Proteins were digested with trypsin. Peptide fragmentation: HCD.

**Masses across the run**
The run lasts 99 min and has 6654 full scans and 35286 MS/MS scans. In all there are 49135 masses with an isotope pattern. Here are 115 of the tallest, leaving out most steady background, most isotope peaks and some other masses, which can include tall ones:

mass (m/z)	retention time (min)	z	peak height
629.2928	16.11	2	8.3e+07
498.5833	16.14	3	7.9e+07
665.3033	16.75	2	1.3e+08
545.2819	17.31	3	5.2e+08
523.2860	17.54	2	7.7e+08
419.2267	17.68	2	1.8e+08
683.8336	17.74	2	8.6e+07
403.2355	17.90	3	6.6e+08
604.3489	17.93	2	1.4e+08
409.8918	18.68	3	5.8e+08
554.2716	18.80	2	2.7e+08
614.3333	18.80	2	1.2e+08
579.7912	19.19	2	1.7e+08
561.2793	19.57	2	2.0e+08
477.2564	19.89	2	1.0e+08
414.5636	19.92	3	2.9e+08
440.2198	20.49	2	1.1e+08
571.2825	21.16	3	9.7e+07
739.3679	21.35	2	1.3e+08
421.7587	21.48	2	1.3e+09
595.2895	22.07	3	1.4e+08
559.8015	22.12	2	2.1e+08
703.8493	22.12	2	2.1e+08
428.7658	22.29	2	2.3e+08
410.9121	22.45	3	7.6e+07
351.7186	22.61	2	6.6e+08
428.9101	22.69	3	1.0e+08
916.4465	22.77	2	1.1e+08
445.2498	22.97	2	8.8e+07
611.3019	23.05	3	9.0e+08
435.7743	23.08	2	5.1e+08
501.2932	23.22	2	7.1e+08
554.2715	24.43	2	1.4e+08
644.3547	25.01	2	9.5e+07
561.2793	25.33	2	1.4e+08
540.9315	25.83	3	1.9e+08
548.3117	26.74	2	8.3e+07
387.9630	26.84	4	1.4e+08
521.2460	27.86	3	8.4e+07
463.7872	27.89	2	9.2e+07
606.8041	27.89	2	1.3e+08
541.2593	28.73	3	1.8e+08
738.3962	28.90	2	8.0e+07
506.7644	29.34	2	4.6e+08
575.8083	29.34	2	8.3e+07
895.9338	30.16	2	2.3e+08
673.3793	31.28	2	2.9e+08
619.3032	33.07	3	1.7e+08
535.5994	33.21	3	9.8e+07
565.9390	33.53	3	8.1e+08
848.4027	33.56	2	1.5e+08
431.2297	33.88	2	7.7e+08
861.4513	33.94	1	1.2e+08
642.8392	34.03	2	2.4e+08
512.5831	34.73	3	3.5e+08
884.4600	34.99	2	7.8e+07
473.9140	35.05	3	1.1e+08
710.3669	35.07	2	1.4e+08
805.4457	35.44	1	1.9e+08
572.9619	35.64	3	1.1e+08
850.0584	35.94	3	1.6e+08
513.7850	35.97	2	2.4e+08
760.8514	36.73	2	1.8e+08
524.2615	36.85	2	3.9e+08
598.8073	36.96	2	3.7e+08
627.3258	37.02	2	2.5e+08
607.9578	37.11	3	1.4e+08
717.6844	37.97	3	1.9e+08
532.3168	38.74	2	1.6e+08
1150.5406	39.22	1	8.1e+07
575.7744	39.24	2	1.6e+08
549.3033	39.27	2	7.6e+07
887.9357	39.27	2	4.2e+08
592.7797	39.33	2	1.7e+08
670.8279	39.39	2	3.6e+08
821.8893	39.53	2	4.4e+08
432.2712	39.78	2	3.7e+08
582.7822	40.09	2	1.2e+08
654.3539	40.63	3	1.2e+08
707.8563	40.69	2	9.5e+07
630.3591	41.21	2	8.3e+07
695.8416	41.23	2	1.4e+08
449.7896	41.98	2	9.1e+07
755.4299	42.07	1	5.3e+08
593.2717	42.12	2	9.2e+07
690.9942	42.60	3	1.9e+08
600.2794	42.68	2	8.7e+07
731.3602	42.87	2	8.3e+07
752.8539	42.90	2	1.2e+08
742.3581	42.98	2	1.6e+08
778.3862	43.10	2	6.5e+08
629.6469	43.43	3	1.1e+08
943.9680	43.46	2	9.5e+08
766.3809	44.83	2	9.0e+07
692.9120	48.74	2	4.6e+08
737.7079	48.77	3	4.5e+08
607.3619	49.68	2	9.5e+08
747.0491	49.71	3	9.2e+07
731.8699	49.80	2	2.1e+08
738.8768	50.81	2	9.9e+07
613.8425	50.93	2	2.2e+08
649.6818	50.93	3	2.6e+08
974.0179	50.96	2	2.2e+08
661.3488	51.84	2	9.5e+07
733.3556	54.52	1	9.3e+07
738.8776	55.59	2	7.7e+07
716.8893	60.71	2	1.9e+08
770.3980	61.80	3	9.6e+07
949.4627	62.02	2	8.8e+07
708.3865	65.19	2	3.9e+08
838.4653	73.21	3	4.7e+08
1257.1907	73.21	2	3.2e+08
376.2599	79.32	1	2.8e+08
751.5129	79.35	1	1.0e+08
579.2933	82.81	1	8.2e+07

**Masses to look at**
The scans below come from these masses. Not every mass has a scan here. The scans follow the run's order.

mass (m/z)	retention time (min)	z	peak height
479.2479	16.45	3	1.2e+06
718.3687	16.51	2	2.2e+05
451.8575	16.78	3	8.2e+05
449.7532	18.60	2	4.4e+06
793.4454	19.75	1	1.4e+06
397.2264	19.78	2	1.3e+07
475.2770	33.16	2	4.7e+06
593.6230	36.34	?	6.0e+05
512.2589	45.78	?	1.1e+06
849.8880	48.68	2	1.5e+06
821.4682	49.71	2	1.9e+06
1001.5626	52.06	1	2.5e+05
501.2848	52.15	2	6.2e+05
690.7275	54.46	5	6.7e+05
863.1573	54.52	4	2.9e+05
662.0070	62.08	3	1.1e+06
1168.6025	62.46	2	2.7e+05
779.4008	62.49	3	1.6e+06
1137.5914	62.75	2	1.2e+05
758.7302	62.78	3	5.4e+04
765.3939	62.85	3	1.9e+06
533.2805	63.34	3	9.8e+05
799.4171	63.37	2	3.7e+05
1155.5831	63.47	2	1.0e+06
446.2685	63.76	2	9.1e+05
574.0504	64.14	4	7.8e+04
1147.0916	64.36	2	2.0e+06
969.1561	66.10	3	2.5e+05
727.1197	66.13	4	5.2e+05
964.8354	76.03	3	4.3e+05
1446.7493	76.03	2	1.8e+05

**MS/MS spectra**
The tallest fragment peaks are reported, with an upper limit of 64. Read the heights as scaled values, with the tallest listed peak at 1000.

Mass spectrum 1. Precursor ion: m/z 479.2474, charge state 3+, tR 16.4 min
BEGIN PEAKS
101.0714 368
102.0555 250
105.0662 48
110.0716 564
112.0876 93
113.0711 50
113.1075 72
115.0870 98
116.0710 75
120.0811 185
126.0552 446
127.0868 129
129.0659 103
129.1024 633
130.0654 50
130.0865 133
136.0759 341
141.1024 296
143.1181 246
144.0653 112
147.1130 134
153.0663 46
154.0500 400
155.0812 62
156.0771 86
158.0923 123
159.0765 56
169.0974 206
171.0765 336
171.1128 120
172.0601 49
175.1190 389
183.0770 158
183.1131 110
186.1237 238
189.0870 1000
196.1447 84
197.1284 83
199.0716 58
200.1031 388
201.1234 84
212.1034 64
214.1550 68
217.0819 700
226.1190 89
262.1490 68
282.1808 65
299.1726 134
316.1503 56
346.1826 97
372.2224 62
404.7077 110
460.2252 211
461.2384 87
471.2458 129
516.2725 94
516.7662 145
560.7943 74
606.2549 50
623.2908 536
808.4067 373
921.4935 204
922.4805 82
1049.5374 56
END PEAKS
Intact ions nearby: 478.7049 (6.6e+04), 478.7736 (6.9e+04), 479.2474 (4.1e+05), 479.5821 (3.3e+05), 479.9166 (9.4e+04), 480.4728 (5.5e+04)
Match: SEVAQIK(+57.02)YNGNR
Estimated confidence: 90%
Next best: n/a
Ions assigned: Q immonium 101.0714, E immonium 102.0555, R-NH3 immonium 112.0876, Y immonium 136.0759, y1-NH3 158.0923, y1 175.1190, a2 189.0870, b2-H2O 199.0716, b2 217.0819, int VAQ 299.1726, b3 316.1503, y3 346.1826, y6^2 404.7077, y4 460.2252, y8-NH3^2 516.7662, y9^2 560.7943, y5-NH3 606.2549, y5 623.2908, y6 808.4067, y7 921.4935, y8 1049.5374

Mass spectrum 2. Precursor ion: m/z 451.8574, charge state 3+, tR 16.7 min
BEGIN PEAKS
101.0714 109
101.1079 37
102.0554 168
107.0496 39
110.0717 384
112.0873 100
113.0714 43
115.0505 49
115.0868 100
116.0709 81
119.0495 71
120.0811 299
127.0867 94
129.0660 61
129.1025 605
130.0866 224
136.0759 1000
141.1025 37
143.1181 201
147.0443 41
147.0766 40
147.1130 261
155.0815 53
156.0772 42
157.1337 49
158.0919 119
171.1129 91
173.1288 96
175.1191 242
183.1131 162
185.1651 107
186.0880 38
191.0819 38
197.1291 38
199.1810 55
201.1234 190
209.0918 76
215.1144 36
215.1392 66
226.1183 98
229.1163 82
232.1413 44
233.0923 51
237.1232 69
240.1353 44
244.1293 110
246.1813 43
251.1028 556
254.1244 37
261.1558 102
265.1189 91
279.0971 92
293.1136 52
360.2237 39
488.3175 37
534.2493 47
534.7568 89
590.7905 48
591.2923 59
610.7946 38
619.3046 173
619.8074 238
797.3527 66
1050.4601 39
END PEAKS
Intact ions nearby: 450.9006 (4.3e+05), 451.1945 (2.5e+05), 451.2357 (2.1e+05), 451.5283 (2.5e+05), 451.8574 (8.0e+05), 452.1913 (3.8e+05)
Match: unidentified

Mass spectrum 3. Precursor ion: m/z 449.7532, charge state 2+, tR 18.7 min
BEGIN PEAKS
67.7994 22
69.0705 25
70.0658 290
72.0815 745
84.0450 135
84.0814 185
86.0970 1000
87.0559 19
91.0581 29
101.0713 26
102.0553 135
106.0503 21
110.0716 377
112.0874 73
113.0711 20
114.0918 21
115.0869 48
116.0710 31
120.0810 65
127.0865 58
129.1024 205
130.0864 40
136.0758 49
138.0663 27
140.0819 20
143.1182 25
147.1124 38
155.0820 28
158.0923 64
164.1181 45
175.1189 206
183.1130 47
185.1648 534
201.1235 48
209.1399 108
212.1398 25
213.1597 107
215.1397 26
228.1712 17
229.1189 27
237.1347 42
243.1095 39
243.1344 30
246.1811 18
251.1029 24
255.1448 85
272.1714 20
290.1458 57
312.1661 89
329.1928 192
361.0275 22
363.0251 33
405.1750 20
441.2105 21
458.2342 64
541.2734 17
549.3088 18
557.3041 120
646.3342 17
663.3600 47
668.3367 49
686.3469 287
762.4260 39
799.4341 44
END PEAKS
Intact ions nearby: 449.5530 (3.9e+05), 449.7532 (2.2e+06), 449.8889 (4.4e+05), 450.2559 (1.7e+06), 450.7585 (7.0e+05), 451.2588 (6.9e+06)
Match: VIEVEGPR
Estimated confidence: 99%
Next best: n/a
Ions assigned: P immonium 70.0658, V immonium 72.0815, E-H2O immonium 84.0450, L/I immonium 86.0970, E immonium 102.0553, R-NH3 immonium 112.0874, int GP-CO 127.0865, int GP 155.0820, y1-NH3 158.0923, y1 175.1189, a2 185.1648, int EV-CO 201.1235, b2 213.1597, int IE-CO 215.1397, int EV 229.1189, int IE 243.1344, y2-NH3 255.1448, y2 272.1714, y3-NH3 312.1661, y3 329.1928, y4-NH3 441.2105, y4 458.2342, y5 557.3041, y6-H2O 668.3367, y6 686.3469, y7 799.4341

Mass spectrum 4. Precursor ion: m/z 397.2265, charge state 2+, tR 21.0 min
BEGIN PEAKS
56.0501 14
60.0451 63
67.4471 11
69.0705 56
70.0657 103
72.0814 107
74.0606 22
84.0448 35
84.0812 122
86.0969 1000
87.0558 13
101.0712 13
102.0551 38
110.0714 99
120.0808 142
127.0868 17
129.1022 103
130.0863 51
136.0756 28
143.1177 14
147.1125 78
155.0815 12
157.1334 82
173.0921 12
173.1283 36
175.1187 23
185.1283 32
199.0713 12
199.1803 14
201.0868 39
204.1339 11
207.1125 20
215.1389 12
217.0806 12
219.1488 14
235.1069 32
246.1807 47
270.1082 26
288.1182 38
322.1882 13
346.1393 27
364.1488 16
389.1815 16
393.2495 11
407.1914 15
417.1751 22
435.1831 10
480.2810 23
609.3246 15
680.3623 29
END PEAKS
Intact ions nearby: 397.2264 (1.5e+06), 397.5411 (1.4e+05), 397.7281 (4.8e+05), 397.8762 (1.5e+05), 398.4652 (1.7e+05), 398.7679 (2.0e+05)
Match: IAESFVK
Estimated confidence: 98%
Next best: n/a
Ions assigned: S immonium 60.0451, V immonium 72.0814, E-H2O immonium 84.0448, K-NH3 immonium 84.0812, L/I immonium 86.0969, E immonium 102.0551, F immonium 120.0808, y1-H2O 129.1022, y1-NH3 130.0863, y1 147.1125, a2 157.1334, int AE-CO 173.0921, b2 185.1283, int ES-H2O 199.0713, int AE 201.0868, int SF-CO 207.1125, int ES 217.0806, int SF 235.1069, y2 246.1807, int AES-H2O 270.1082, int AES 288.1182, int ESF-H2O 346.1393, int ESF 364.1488, y3 393.2495, y4 480.2810, y5 609.3246, y6 680.3623

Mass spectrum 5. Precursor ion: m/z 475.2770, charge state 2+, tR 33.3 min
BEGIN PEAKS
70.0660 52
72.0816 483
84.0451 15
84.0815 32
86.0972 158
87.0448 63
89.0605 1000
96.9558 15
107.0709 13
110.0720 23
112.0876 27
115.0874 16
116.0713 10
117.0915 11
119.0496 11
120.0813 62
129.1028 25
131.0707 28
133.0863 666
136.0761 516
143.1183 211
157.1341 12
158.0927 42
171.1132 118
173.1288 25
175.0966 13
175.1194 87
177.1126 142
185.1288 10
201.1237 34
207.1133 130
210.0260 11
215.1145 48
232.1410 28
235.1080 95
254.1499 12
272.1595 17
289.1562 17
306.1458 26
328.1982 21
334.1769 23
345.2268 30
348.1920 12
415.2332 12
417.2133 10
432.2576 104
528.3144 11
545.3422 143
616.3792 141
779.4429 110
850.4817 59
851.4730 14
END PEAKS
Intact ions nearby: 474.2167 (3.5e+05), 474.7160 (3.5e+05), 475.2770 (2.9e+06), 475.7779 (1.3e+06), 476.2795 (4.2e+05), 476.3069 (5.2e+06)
Match: VAYALSLGR
Estimated confidence: 99%
Next best: n/a
Ions assigned: V immonium 72.0816, L/I immonium 86.0972, R-NH3 immonium 112.0876, Y immonium 136.0761, a2 143.1183, int AL-CO 157.1341, y1-NH3 158.0927, b2 171.1132, int LS-CO 173.1288, y1 175.1194, int AL 185.1288, int LS 201.1237, int AY-CO 207.1133, y2-NH3 215.1145, y2 232.1410, int AY 235.1080, int ALS-H2O 254.1499, int ALS 272.1595, int AYA 306.1458, y3-NH3 328.1982, b3 334.1769, y3 345.2268, int YAL 348.1920, y4-NH3 415.2332, y4 432.2576, y5-NH3 528.3144, y5 545.3422, y6 616.3792, y7 779.4429, y8 850.4817

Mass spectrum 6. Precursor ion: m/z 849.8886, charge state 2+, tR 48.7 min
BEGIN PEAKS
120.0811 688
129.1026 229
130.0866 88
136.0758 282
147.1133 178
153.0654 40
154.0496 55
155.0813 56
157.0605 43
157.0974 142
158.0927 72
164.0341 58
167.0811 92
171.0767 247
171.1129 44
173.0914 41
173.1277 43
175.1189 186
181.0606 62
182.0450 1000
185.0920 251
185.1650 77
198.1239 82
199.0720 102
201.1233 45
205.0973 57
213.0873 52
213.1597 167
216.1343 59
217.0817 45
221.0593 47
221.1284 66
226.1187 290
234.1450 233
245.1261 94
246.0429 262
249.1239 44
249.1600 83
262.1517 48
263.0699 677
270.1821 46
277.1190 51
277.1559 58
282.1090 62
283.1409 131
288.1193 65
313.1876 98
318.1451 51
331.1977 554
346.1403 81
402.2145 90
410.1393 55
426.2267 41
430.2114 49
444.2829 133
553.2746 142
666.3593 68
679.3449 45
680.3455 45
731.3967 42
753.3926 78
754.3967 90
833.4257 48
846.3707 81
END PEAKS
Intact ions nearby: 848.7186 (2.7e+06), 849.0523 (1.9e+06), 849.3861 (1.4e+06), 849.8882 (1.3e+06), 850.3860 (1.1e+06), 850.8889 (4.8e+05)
Match: DM(+15.99)FPQGFETADLPSK
Estimated confidence: 99%
Next best: n/a
Ions assigned: F immonium 120.0811, y1-H2O 129.1026, y1-NH3 130.0866, y1 147.1133, b2-CH4SO 199.0720, y2-H2O 216.1343, y2 234.1450, b2 263.0699, int PQG 283.1409, int TAD 288.1193, y3-H2O 313.1876, y3 331.1977, b3-CH4SO 346.1403, b3 410.1393, int FPQG 430.2114, y4 444.2829, y7 731.3967

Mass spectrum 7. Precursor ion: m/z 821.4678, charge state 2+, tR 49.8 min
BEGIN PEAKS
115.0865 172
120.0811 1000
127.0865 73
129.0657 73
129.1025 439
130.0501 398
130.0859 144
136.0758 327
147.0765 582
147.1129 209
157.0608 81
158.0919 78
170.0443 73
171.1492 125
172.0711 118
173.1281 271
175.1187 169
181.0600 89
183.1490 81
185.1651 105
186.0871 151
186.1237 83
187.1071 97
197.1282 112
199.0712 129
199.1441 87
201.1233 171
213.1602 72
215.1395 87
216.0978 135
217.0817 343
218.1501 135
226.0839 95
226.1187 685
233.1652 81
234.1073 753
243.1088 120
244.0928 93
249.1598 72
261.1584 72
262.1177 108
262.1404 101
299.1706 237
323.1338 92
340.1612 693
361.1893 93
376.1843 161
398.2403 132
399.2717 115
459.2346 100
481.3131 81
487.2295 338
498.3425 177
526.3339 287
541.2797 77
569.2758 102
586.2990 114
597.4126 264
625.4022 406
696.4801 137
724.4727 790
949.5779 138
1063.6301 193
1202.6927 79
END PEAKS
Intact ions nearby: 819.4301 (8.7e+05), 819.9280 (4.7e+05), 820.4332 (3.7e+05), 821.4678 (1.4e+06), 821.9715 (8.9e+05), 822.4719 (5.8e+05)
Match: KGQLVVVPQNFVVSQ
Estimated confidence: 99%
Next best: n/a
Ions assigned: F immonium 120.0811, y1-H2O 129.0657, y1-NH3 130.0501, y1 147.0765, b2 186.1237, y2-H2O 216.0978, y2-NH3 217.0817, y2 234.1073, int GQL 299.1706, int PQN 340.1612, int NFV 361.1893, int GQLV 398.2403, int PQNF 487.2295, a5 498.3425, b5 526.3339, int PQNFV 586.2990, b6 625.4022, a7 696.4801, b7 724.4727, b9 949.5779, b10 1063.6301

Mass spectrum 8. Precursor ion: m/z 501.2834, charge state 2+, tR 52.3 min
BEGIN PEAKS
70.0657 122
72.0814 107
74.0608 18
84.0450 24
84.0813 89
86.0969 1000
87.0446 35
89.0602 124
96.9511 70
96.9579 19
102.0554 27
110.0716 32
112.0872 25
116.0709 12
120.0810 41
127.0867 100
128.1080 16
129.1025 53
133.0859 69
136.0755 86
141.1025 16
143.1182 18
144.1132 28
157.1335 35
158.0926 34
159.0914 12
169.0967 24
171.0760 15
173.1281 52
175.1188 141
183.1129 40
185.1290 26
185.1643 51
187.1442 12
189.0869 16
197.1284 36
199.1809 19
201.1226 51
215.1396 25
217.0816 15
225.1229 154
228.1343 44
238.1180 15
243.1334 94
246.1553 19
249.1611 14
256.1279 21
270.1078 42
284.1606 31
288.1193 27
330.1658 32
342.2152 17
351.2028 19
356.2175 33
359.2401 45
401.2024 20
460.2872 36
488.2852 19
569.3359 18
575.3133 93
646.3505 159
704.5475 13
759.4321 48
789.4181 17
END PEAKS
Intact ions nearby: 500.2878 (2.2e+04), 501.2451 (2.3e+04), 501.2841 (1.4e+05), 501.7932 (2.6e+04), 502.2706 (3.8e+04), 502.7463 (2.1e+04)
Match: (+42.01)-SLLASEIAR
Estimated confidence: 99%
Next best: n/a
Ions assigned: E-H2O immonium 84.0450, L/I immonium 86.0969, a1 102.0554, R-NH3 immonium 112.0872, int LA-CO 157.1335, y1-NH3 158.0926, y1 175.1188, int LA 185.1290, int SE-CO 189.0869, a2 215.1396, int SE 217.0816, b2-H2O 225.1229, b2 243.1334, y2 246.1553, int ASE-H2O 270.1078, int ASE 288.1193, int SEI 330.1658, y3-NH3 342.2152, b3 356.2175, y3 359.2401, int LASE 401.2024, y4 488.2852, y5 575.3133, y6 646.3505, y7 759.4321

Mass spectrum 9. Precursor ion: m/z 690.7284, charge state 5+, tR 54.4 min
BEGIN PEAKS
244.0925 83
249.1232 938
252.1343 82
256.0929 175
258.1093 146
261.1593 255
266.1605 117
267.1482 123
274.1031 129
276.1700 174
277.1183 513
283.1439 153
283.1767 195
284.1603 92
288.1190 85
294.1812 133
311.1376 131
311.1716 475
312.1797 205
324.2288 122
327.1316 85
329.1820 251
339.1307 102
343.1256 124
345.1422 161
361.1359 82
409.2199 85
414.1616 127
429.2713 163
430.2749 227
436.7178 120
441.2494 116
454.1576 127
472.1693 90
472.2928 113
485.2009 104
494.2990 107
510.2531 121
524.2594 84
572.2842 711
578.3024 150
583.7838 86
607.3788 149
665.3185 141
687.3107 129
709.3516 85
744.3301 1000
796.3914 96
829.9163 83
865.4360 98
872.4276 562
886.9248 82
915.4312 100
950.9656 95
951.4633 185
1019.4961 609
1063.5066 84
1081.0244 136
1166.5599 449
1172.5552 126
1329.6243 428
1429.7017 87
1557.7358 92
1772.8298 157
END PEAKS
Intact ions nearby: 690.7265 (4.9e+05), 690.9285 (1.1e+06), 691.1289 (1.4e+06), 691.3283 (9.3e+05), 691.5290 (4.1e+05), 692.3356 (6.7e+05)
Match: NTIFESGTDAAFASHKTNEVYFFKGDYYAR
Estimated confidence: 90%
Next best: n/a
Ions assigned: int NE 244.0925, int FE-CO 249.1232, int ESG-H2O 256.0929, int DAA 258.1093, int IF 261.1593, int HK 266.1605, int ESG 274.1031, int FK 276.1700, int FE 277.1183, int YF-CO 283.1439, int TDA 288.1190, int YF 311.1376, b3-H2O 311.1716, int YY 327.1316, b3 329.1820, int TNE 345.1422, int SGTD 361.1359, y3 409.2199, y7^2 436.7178, y8^2 510.2531, y4 572.2842, y9^2 583.7838, y10^2 665.3185, y5 687.3107, y6 744.3301, y7 872.4276, y14^2 886.9248, y15^2 950.9656, y15^2 iso1 951.4633, y8 1019.4961, y9 1166.5599, y10 1329.6243, y12 1557.7358, y14 1772.8298

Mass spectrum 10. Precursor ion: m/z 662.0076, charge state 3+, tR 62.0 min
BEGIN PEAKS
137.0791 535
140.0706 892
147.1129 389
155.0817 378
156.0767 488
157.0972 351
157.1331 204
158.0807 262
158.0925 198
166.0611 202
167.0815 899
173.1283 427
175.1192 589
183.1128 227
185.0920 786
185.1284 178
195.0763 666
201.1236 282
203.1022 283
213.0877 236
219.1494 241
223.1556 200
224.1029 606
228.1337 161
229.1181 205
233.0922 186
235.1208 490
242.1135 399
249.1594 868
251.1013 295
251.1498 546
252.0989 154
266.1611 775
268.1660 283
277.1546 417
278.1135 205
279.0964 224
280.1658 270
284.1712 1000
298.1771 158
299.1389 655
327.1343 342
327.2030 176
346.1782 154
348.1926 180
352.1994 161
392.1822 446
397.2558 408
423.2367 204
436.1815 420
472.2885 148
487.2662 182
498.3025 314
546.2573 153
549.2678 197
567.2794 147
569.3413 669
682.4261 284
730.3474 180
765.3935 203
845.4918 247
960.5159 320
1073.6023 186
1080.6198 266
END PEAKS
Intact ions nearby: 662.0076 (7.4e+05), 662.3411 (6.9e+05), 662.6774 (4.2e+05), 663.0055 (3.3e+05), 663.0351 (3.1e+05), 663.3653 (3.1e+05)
Match: ETGPSLYYIDYIATLHK
Estimated confidence: 99%
Next best: n/a
Ions assigned: y1 147.1129, a2 203.1022, b2-H2O 213.0877, int GPS-H2O 224.1029, int GPS 242.1135, y2-H2O 266.1611, int PSL-H2O 280.1658, y2 284.1712, int PSL 298.1771, int YIA 348.1926, int TLH 352.1994, int YID 392.1822, y3 397.2558, int ATLH 423.2367, y4 498.3025, b6-H2O 567.2794, y5 569.3413, y6 682.4261, b7-H2O 730.3474, y7 845.4918, y8 960.5159, y9 1073.6023

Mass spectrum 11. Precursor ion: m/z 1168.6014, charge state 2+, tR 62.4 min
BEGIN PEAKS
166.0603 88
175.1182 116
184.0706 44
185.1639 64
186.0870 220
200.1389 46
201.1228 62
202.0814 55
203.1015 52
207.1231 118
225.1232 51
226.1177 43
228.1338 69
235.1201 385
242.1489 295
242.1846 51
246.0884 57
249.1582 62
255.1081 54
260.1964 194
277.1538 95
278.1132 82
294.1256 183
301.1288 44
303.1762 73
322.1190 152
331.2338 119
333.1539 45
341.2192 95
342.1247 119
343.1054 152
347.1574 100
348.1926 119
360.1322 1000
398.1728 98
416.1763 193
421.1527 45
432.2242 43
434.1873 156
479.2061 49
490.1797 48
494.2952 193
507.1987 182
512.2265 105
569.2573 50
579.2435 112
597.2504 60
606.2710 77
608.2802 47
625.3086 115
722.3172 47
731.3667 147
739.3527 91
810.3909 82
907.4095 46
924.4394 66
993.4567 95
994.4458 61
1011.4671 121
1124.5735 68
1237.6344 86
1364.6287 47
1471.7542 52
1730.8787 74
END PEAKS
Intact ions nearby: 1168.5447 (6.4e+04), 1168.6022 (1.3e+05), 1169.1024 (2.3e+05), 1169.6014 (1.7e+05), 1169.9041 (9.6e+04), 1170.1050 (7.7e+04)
Match: (+43.01)-NAMFVPHYNLNANSIIYALK
Estimated confidence: 15%
Next best: (+43.01)-NAMFVPHYNLNANSILYALK (15%)
The I/L forms fit the peaks equally well.
Ions assigned, assuming the first: y2-H2O 242.1846, y2 260.1964, y3 331.2338, b3-H2O 342.1247, b3-NH3 343.1054, int IYA 348.1926, b3 360.1322, a4 479.2061, b4-NH3 490.1797, y4 494.2952, b4 507.1987, int PHYN 512.2265, b5 606.2710, int PHYNL 625.3086, int PHYNLN 739.3527

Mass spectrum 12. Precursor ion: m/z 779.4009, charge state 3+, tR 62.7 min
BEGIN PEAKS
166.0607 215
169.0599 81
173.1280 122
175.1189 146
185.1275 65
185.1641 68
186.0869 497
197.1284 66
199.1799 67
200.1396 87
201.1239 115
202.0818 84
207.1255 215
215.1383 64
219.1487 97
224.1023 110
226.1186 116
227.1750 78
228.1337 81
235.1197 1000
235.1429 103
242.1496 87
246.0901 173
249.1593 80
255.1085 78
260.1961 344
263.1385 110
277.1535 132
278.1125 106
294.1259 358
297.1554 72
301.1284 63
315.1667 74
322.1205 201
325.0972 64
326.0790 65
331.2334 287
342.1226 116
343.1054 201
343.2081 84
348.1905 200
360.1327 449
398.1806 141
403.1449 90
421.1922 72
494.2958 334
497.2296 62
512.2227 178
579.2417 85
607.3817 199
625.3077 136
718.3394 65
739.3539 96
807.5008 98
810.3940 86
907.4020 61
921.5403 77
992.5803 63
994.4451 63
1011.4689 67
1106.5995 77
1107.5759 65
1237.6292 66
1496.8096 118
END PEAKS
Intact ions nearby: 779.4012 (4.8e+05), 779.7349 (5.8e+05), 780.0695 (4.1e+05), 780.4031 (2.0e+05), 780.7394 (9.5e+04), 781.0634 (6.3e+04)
Match: (+43.01)-NAMFVPHYNLNANSIIYALK
Estimated confidence: 15%
Next best: (+43.01)-NAMFVPHYNLNANSILYALK (15%)
The I/L forms fit the peaks equally well.
Ions assigned, assuming the first: y2 260.1961, int NSI-H2O 297.1554, int NSI 315.1667, y3 331.2334, b3-H2O 342.1226, b3-NH3 343.1054, int IYA 348.1905, b3 360.1327, int PHY 398.1806, y4 494.2958, int PHYN 512.2227, y5 607.3817, int PHYNL 625.3077, int PHYNLN 739.3539, y7 807.5008, y8 921.5403, y9 992.5803, y13 1496.8096

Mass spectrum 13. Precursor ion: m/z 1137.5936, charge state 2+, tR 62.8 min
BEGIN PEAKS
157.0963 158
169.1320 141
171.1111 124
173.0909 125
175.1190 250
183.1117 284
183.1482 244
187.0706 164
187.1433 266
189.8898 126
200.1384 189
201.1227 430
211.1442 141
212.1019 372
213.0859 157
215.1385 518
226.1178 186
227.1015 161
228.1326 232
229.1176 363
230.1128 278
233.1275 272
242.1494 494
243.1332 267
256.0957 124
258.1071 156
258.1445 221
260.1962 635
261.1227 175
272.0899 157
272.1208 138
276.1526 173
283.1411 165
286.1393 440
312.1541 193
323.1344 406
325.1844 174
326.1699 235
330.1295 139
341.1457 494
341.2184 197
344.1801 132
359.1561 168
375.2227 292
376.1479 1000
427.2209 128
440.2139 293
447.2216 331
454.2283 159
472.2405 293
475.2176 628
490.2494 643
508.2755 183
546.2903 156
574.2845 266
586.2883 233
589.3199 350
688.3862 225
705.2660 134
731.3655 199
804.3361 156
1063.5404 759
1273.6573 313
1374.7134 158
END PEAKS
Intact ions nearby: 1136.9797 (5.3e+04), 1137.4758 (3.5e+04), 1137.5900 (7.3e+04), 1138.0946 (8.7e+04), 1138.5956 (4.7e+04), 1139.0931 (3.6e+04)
Match: VEGATLETVTPIPYDVVN(+0.98)DLK
Estimated confidence: 99%
Next best: n/a
Ions assigned: a2 201.1227, int GAT-H2O 212.1019, b2 229.1176, int GAT 230.1128, int EGA 258.1071, a3 258.1445, y2 260.1962, b3 286.1393, int TLE-H2O 326.1699, int VN(+0.98)D 330.1295, int TLE 344.1801, int EGAT 359.1561, y3 375.2227, int PYD 376.1479, b5-H2O 440.2139, y4-H2O 472.2405, int PYDV 475.2176, y4 490.2494, int PYDVV 574.2845, int PIPYD 586.2883, y5 589.3199, y6 688.3862, y11 1273.6573, y12 1374.7134

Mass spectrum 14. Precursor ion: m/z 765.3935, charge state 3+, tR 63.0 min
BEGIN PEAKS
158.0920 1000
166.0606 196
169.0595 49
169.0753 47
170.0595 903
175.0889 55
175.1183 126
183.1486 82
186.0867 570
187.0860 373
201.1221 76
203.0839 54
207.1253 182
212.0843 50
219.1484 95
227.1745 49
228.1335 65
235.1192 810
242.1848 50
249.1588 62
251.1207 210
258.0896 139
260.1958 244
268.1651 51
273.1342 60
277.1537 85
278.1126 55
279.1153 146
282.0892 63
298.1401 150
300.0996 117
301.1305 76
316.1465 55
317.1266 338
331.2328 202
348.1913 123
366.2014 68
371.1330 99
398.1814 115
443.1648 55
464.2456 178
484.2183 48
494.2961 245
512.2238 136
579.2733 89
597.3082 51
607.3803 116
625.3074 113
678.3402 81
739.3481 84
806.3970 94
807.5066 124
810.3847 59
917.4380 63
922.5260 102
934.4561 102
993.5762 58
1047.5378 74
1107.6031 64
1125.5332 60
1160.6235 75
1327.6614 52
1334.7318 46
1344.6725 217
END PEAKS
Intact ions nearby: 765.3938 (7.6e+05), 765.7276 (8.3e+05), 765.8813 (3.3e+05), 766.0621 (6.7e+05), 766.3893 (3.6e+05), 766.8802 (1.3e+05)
Match: NAMFVPHYNLNAN(+0.98)SIIYALK
Estimated confidence: 50%
Next best: NAMFVPHYNLNAN(+0.98)SILYALK (50%)
The I/L forms fit the peaks equally well.
Ions assigned, assuming the first: a2 158.0920, b2-NH3 169.0595, b2 186.0867, y2-H2O 242.1848, y2 260.1958, b3-NH3 300.0996, b3 317.1266, y3 331.2328, int IYA 348.1913, int PHY 398.1814, y4 494.2961, int PHYN 512.2238, y5 607.3803, int PHYNL 625.3074, int PHYNLN 739.3481, y7 807.5066, y8 922.5260, y10 1107.6031, y12 1334.7318

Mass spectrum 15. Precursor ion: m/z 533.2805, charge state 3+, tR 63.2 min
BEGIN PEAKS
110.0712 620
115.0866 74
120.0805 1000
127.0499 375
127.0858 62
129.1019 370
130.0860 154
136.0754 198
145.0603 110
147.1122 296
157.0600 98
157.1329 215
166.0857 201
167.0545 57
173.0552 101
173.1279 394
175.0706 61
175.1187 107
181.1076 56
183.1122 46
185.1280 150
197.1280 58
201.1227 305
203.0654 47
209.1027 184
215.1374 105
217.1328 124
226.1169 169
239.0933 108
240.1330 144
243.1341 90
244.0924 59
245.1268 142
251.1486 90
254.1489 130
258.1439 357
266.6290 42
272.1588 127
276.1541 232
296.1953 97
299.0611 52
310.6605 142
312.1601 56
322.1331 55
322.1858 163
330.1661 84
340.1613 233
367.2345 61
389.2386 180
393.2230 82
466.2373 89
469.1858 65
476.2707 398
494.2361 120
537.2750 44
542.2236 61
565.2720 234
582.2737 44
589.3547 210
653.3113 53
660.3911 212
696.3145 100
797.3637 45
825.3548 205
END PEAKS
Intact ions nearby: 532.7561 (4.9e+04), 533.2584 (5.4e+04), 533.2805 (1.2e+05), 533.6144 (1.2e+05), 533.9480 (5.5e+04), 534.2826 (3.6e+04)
Match: GDALHAMELALSLEK
Estimated confidence: 99%
Next best: n/a
Ions assigned: H immonium 110.0712, y1-H2O 129.1019, y1-NH3 130.0860, a2 145.0603, y1 147.1122, b2 173.0552, b3 244.0924, int ALS-H2O 254.1489, y2-H2O 258.1439, int ALS 272.1588, y2 276.1541, y6-NH3^2 322.1858, int SLE 330.1661, y3 389.2386, int ALHA 393.2230, a5 466.2373, int HAME 469.1858, y4 476.2707, b5 494.2361, a6 537.2750, b6 565.2720, y5 589.3547, y6 660.3911, b7 696.3145, a8 797.3637, b8 825.3548

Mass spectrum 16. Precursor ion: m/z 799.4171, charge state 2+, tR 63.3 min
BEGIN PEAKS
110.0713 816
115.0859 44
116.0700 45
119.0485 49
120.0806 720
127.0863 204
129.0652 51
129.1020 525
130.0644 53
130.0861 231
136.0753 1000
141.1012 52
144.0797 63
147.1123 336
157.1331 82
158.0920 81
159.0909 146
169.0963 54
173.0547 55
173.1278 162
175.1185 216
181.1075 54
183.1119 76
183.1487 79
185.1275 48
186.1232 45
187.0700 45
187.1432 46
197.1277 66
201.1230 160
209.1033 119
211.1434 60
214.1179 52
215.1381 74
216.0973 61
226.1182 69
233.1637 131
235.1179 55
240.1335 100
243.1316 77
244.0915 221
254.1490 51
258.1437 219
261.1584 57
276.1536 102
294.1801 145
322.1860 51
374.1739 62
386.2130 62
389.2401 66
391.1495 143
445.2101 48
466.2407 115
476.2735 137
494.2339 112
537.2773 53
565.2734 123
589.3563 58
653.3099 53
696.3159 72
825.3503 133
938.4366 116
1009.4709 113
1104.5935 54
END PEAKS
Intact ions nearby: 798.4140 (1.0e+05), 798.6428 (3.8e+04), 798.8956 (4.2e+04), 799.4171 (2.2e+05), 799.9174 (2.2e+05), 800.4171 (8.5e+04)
The same neutral mass as scan 15, in a different charge state and at about the same time. Shared peaks include that scan's b6, b7, b8, y1, y2, y3, y4 and y5.
Match: GDALHAMELALSLEK
Estimated confidence: 99%
Next best: n/a
Ions assigned: H immonium 110.0713, y1-H2O 129.1020, y1-NH3 130.0861, y1 147.1123, b2 173.0547, a3 216.0973, b3 244.0915, y2-H2O 258.1437, y2 276.1536, int ALH 322.1860, int MEL 374.1739, y3 389.2401, int AMEL 445.2101, a5 466.2407, y4 476.2735, b5 494.2339, a6 537.2773, b6 565.2734, y5 589.3563, b7 696.3159, b8 825.3503, b9 938.4366, b10 1009.4709, y10 1104.5935

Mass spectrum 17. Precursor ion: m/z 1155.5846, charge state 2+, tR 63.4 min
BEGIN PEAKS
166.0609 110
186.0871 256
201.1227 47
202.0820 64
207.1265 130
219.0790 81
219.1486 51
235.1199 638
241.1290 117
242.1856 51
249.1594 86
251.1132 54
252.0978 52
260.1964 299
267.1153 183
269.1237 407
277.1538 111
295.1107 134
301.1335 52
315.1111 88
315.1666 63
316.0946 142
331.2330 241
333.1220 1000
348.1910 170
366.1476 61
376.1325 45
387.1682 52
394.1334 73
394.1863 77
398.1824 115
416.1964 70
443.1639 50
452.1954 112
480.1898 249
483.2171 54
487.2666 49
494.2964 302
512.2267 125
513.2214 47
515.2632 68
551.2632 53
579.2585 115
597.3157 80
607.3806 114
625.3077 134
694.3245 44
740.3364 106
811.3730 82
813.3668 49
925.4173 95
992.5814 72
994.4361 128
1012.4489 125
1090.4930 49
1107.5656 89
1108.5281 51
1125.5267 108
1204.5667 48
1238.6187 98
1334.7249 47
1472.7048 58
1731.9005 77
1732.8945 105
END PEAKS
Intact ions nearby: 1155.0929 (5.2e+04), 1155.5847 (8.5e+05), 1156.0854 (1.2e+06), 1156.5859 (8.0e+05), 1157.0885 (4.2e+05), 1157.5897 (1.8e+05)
Match: NAM(+15.99)FVPHYNLN(+0.98)ANSIIYALK
Estimated confidence: 45%
Next best: NAM(+15.99)FVPHYNLN(+0.98)ANSILYALK (45%); NAM(+15.99)FVPHYN(+0.98)LNANSIIYALK (5%)
Ions assigned, assuming the first: b2 186.0871, y2-H2O 242.1856, y2 260.1964, b3-CH4SO 269.1237, b3-H2O 315.1111, int NSI 315.1666, b3-NH3 316.0946, y3 331.2330, b3 333.1220, int IYA 348.1910, int AM(+15.99)F 366.1476, int PHY 398.1824, a4 452.1954, b4 480.1898, y4 494.2964, int PHYN 512.2267, b5-CH4SO 515.2632, a5 551.2632, b5 579.2585, y5 607.3806, int PHYNL 625.3077, int PHYNLN(+0.98) 740.3364, b7 813.3668, y9 992.5814, y12 1334.7249, y15 1731.9005, y15 iso1 1732.8945

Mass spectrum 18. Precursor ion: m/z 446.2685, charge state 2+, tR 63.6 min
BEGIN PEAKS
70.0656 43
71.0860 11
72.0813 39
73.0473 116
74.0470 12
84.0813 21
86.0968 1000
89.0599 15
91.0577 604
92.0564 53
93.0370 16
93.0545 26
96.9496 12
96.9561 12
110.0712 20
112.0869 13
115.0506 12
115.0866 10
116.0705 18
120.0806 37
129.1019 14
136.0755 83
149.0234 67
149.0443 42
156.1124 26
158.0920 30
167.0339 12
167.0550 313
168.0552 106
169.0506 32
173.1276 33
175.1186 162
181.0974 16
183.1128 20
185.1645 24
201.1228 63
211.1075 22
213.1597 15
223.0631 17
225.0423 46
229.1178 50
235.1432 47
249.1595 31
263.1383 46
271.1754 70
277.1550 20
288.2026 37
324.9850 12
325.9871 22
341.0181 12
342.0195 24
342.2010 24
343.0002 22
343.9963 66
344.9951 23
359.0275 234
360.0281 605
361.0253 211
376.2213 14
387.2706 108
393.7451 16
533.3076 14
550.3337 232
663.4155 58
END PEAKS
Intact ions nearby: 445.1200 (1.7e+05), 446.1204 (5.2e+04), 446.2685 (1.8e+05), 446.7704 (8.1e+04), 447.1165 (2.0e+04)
Match: EVLYVLR
Estimated confidence: 50%
Next best: EVLYVIR (50%)
The I/L forms fit the peaks equally well.
Ions assigned, assuming the first: V immonium 72.0813, L/I immonium 86.0968, R-NH3 immonium 112.0869, Y immonium 136.0755, y1-NH3 158.0920, y1 175.1186, a2 201.1228, b2-H2O 211.1075, b2 229.1178, y2-NH3 271.1754, y2 288.2026, b3 342.2010, int VLY 376.2213, y3 387.2706, y4-NH3 533.3076, y4 550.3337, y5 663.4155

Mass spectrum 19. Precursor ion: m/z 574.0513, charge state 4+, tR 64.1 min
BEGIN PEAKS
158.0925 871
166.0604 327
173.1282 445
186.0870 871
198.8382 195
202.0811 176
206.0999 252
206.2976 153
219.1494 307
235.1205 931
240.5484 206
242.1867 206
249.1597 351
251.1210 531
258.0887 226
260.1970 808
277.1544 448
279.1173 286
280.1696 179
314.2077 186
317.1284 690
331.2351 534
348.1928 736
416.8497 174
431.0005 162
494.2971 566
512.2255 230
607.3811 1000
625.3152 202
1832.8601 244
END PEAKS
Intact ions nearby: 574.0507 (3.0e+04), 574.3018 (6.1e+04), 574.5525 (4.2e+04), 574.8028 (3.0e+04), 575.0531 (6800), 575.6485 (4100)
Match: NAMFVPHYNLNANSIIYALK
Estimated confidence: 45%
Next best: NAMFVPHYNLNANSILYALK (45%)
The I/L forms fit the peaks equally well.
Ions assigned, assuming the first: a2 158.0925, b2 186.0870, int NS 202.0811, int PH 235.1205, y2-H2O 242.1867, int IY-CO 249.1597, int MF-CO 251.1210, y2 260.1970, int IY 277.1544, int MF 279.1173, y3-NH3 314.2077, b3 317.1284, y3 331.2351, int IYA 348.1928, y4 494.2971, int PHYN 512.2255, y5 607.3811

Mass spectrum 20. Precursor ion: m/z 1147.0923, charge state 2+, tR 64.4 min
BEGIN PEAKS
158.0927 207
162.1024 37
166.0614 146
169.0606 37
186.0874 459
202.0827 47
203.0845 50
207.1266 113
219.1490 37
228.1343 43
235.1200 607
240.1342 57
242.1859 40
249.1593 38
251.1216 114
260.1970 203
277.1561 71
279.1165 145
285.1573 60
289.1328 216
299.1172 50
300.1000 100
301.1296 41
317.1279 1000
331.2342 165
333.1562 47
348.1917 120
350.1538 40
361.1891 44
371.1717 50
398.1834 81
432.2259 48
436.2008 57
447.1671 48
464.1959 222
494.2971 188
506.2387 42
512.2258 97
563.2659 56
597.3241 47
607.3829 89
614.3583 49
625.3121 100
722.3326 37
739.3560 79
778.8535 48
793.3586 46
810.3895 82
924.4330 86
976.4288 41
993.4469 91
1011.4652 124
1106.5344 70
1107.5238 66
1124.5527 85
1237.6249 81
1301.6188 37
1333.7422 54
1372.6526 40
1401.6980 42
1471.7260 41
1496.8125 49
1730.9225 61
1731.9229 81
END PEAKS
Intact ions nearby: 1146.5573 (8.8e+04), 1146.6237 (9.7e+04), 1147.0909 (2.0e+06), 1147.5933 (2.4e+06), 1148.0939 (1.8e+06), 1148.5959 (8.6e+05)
Match: NAMFVPHYNLNANSIIYALK
Estimated confidence: 50%
Next best: NAMFVPHYNLNANSILYALK (50%)
The I/L forms fit the peaks equally well.
Ions assigned, assuming the first: a2 158.0927, b2-NH3 169.0606, b2 186.0874, int NS 202.0827, int AM 203.0845, int NL 228.1343, int PH 235.1200, y2-H2O 242.1859, int IY-CO 249.1593, int MF-CO 251.1216, y2 260.1970, int IY 277.1561, int MF 279.1165, a3 289.1328, b3-H2O 299.1172, b3-NH3 300.1000, int HY 301.1296, b3 317.1279, y3 331.2342, int IYA 348.1917, int AMF 350.1538, int PHY 398.1834, a4 436.2008, b4-NH3 447.1671, b4 464.1959, y4 494.2971, int PHYN 512.2258, b5 563.2659, y5 607.3829, int PHYNL 625.3121, int PHYNLN 739.3560, b14-NH3^2 778.8535, b11 1301.6188, y12 1333.7422, b12 1372.6526, y13 1496.8125, y15 1730.9225, y15 iso1 1731.9229

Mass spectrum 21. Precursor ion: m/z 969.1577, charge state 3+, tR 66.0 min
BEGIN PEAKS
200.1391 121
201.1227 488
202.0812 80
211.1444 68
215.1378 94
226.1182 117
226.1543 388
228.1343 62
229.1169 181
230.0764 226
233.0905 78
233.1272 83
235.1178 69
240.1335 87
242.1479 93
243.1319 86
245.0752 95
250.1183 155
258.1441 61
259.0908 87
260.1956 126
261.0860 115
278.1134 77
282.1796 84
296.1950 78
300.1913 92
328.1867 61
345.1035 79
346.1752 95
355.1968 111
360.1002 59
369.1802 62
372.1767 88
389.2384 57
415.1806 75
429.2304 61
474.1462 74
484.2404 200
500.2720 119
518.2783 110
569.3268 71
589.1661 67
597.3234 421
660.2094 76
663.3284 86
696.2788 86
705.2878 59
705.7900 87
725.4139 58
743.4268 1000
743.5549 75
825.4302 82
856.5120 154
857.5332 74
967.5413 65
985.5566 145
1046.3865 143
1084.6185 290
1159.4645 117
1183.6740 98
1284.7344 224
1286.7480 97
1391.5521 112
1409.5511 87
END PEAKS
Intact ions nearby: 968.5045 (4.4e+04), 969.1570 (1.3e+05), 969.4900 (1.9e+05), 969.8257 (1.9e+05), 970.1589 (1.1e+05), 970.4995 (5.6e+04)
Match: NDDEDAKEELYSLVTVVEIPKEELK
Estimated confidence: 99%
Next best: n/a
Ions assigned: int AK 200.1391, int SL 201.1227, a2 202.0812, int IP 211.1444, int EL-CO 215.1378, int PK 226.1543, int VE 229.1169, b2 230.0764, int KE-H2O 240.1335, int EL 243.1319, int DE 245.0752, int KE 258.1441, int EE 259.0908, y2 260.1956, int SLV-H2O 282.1796, int SLV 300.1913, int VVE 328.1867, b3 345.1035, int PKE 355.1968, int DDE 360.1002, int EEL 372.1767, y3 389.2384, int TVVE 429.2304, b4 474.1462, int PKEE 484.2404, y4-H2O 500.2720, y4 518.2783, b5 589.1661, int PKEEL 597.3234, b6 660.2094, b12-H2O^2 696.2788, b12^2 705.2878, b12^2 iso1 705.7900, y6-H2O 725.4139, y6 743.4268, y7 856.5120, y8-H2O 967.5413, y8 985.5566, b9 1046.3865, y9 1084.6185, b10 1159.4645, y10 1183.6740, y11 1284.7344, b12-H2O 1391.5521, b12 1409.5511

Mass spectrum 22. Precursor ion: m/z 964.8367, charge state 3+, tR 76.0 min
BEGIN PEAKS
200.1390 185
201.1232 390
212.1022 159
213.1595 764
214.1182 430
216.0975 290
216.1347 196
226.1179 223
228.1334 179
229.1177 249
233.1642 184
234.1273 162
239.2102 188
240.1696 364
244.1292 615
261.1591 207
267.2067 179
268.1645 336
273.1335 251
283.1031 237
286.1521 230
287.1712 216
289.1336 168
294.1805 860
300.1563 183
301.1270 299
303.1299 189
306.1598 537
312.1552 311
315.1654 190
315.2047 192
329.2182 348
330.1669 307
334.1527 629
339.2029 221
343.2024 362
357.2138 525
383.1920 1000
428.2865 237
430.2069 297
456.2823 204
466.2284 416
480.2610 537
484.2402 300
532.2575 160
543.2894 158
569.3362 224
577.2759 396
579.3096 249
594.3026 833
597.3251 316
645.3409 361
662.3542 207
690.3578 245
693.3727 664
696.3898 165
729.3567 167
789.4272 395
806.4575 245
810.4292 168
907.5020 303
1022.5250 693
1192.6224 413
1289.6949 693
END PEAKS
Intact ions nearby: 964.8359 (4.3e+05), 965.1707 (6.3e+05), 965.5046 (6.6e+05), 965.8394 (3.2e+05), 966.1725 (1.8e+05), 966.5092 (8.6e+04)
Match: VLSGVWFLSTGGVEGNPGIDTIVNWFK
Estimated confidence: 99%
Next best: n/a
Ions assigned: b2 213.1595, int GGV 214.1182, int TGG 216.0975, int SGV-H2O 226.1179, int SGV 244.1292, int PGI 268.1645, y2 294.1805, int STGG 303.1299, int IDT-H2O 312.1552, int TGGV 315.1654, a4 329.2182, int IDT 330.1669, b4-H2O 339.2029, b4 357.2138, int PGID 383.1920, a5 428.2865, int SGVW 430.2069, b5 456.2823, y3 480.2610, int PGIDT 484.2402, y4-NH3 577.2759, y4 594.3026, int PGIDTI 597.3251, y11^2 645.3409, y5 693.3727, b7 789.4272, y6 806.4575, y7 907.5020, y8 1022.5250, y10 1192.6224, y11 1289.6949

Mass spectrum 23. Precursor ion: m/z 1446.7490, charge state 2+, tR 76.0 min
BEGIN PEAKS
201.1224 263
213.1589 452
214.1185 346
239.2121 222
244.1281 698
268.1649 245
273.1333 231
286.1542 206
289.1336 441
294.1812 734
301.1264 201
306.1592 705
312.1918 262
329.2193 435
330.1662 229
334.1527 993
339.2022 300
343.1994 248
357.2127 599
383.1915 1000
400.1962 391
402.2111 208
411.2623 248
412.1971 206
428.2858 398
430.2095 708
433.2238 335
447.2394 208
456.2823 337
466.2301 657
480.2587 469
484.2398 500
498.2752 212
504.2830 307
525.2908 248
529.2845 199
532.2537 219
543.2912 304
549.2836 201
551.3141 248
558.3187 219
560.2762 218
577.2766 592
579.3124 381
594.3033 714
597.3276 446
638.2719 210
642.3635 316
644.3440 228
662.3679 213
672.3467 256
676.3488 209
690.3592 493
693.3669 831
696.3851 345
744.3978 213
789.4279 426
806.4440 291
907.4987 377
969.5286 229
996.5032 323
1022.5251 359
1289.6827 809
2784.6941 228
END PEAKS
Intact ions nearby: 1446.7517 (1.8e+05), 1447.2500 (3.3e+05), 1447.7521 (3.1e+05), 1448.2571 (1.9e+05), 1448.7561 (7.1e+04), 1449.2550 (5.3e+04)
The same neutral mass as scan 22, at another charge and at about the same time. The peaks in common include scan 22's y2, y3, y4, y5, y6, y7, y8 and y11.
Match: VLSGVWFLSTGGVEGNPGIDTIVNWFK
Estimated confidence: 99%
Next best: n/a
Ions assigned: b2 213.1589, int GGV 214.1185, int SGV 244.1281, int PGI 268.1649, y2 294.1812, a4 329.2193, int IDT 330.1662, b4-H2O 339.2022, b4 357.2127, int PGID 383.1915, int VNW 400.1962, a5 428.2858, int SGVW 430.2095, int VWF 433.2238, int WFL 447.2394, b5 456.2823, y3 480.2587, int PGIDT 484.2398, y4-NH3 577.2766, y4 594.3033, b6 642.3635, y5-NH3 676.3488, y5 693.3669, b7 789.4279, y6 806.4440, y7 907.4987, y8 1022.5251, y11 1289.6827

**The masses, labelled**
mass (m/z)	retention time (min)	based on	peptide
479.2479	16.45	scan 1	SEVAQIK(+57.02)YNGNR
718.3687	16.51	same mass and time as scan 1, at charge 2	SEVAQIK(+57.02)YNGNR
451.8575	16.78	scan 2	unknown
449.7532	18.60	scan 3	VIEVEGPR
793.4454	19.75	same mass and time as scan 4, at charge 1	IAESFVK
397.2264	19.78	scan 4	IAESFVK
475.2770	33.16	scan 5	VAYALSLGR
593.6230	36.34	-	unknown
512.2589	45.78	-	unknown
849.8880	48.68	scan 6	DM(+15.99)FPQGFETADLPSK
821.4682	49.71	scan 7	KGQLVVVPQNFVVSQ
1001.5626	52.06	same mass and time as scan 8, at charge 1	(+42.01)-SLLASEIAR
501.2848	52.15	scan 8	(+42.01)-SLLASEIAR
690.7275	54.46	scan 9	NTIFESGTDAAFASHKTNEVYFFKGDYYAR
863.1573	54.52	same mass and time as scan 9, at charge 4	NTIFESGTDAAFASHKTNEVYFFKGDYYAR
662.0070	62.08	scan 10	ETGPSLYYIDYIATLHK
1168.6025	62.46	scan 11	(+43.01)-NAMFVPHYNLNANSIIYALK (only a guess)
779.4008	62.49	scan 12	(+43.01)-NAMFVPHYNLNANSIIYALK (only a guess)
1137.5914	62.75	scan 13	VEGATLETVTPIPYDVVN(+0.98)DLK
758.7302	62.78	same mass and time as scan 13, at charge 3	VEGATLETVTPIPYDVVN(+0.98)DLK
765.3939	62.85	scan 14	NAMFVPHYNLNAN(+0.98)SIIYALK (I or L uncertain)
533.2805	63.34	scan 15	GDALHAMELALSLEK
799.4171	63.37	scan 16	GDALHAMELALSLEK
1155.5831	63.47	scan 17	NAM(+15.99)FVPHYNLN(+0.98)ANSIIYALK (site uncertain)
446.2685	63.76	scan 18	EVLYVLR (I or L uncertain)
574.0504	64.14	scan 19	NAMFVPHYNLNANSIIYALK (I or L uncertain)
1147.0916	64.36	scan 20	NAMFVPHYNLNANSIIYALK (I or L uncertain)
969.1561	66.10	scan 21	NDDEDAKEELYSLVTVVEIPKEELK
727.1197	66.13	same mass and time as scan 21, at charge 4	NDDEDAKEELYSLVTVVEIPKEELK
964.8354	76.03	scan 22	VLSGVWFLSTGGVEGNPGIDTIVNWFK
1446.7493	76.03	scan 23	VLSGVWFLSTGGVEGNPGIDTIVNWFK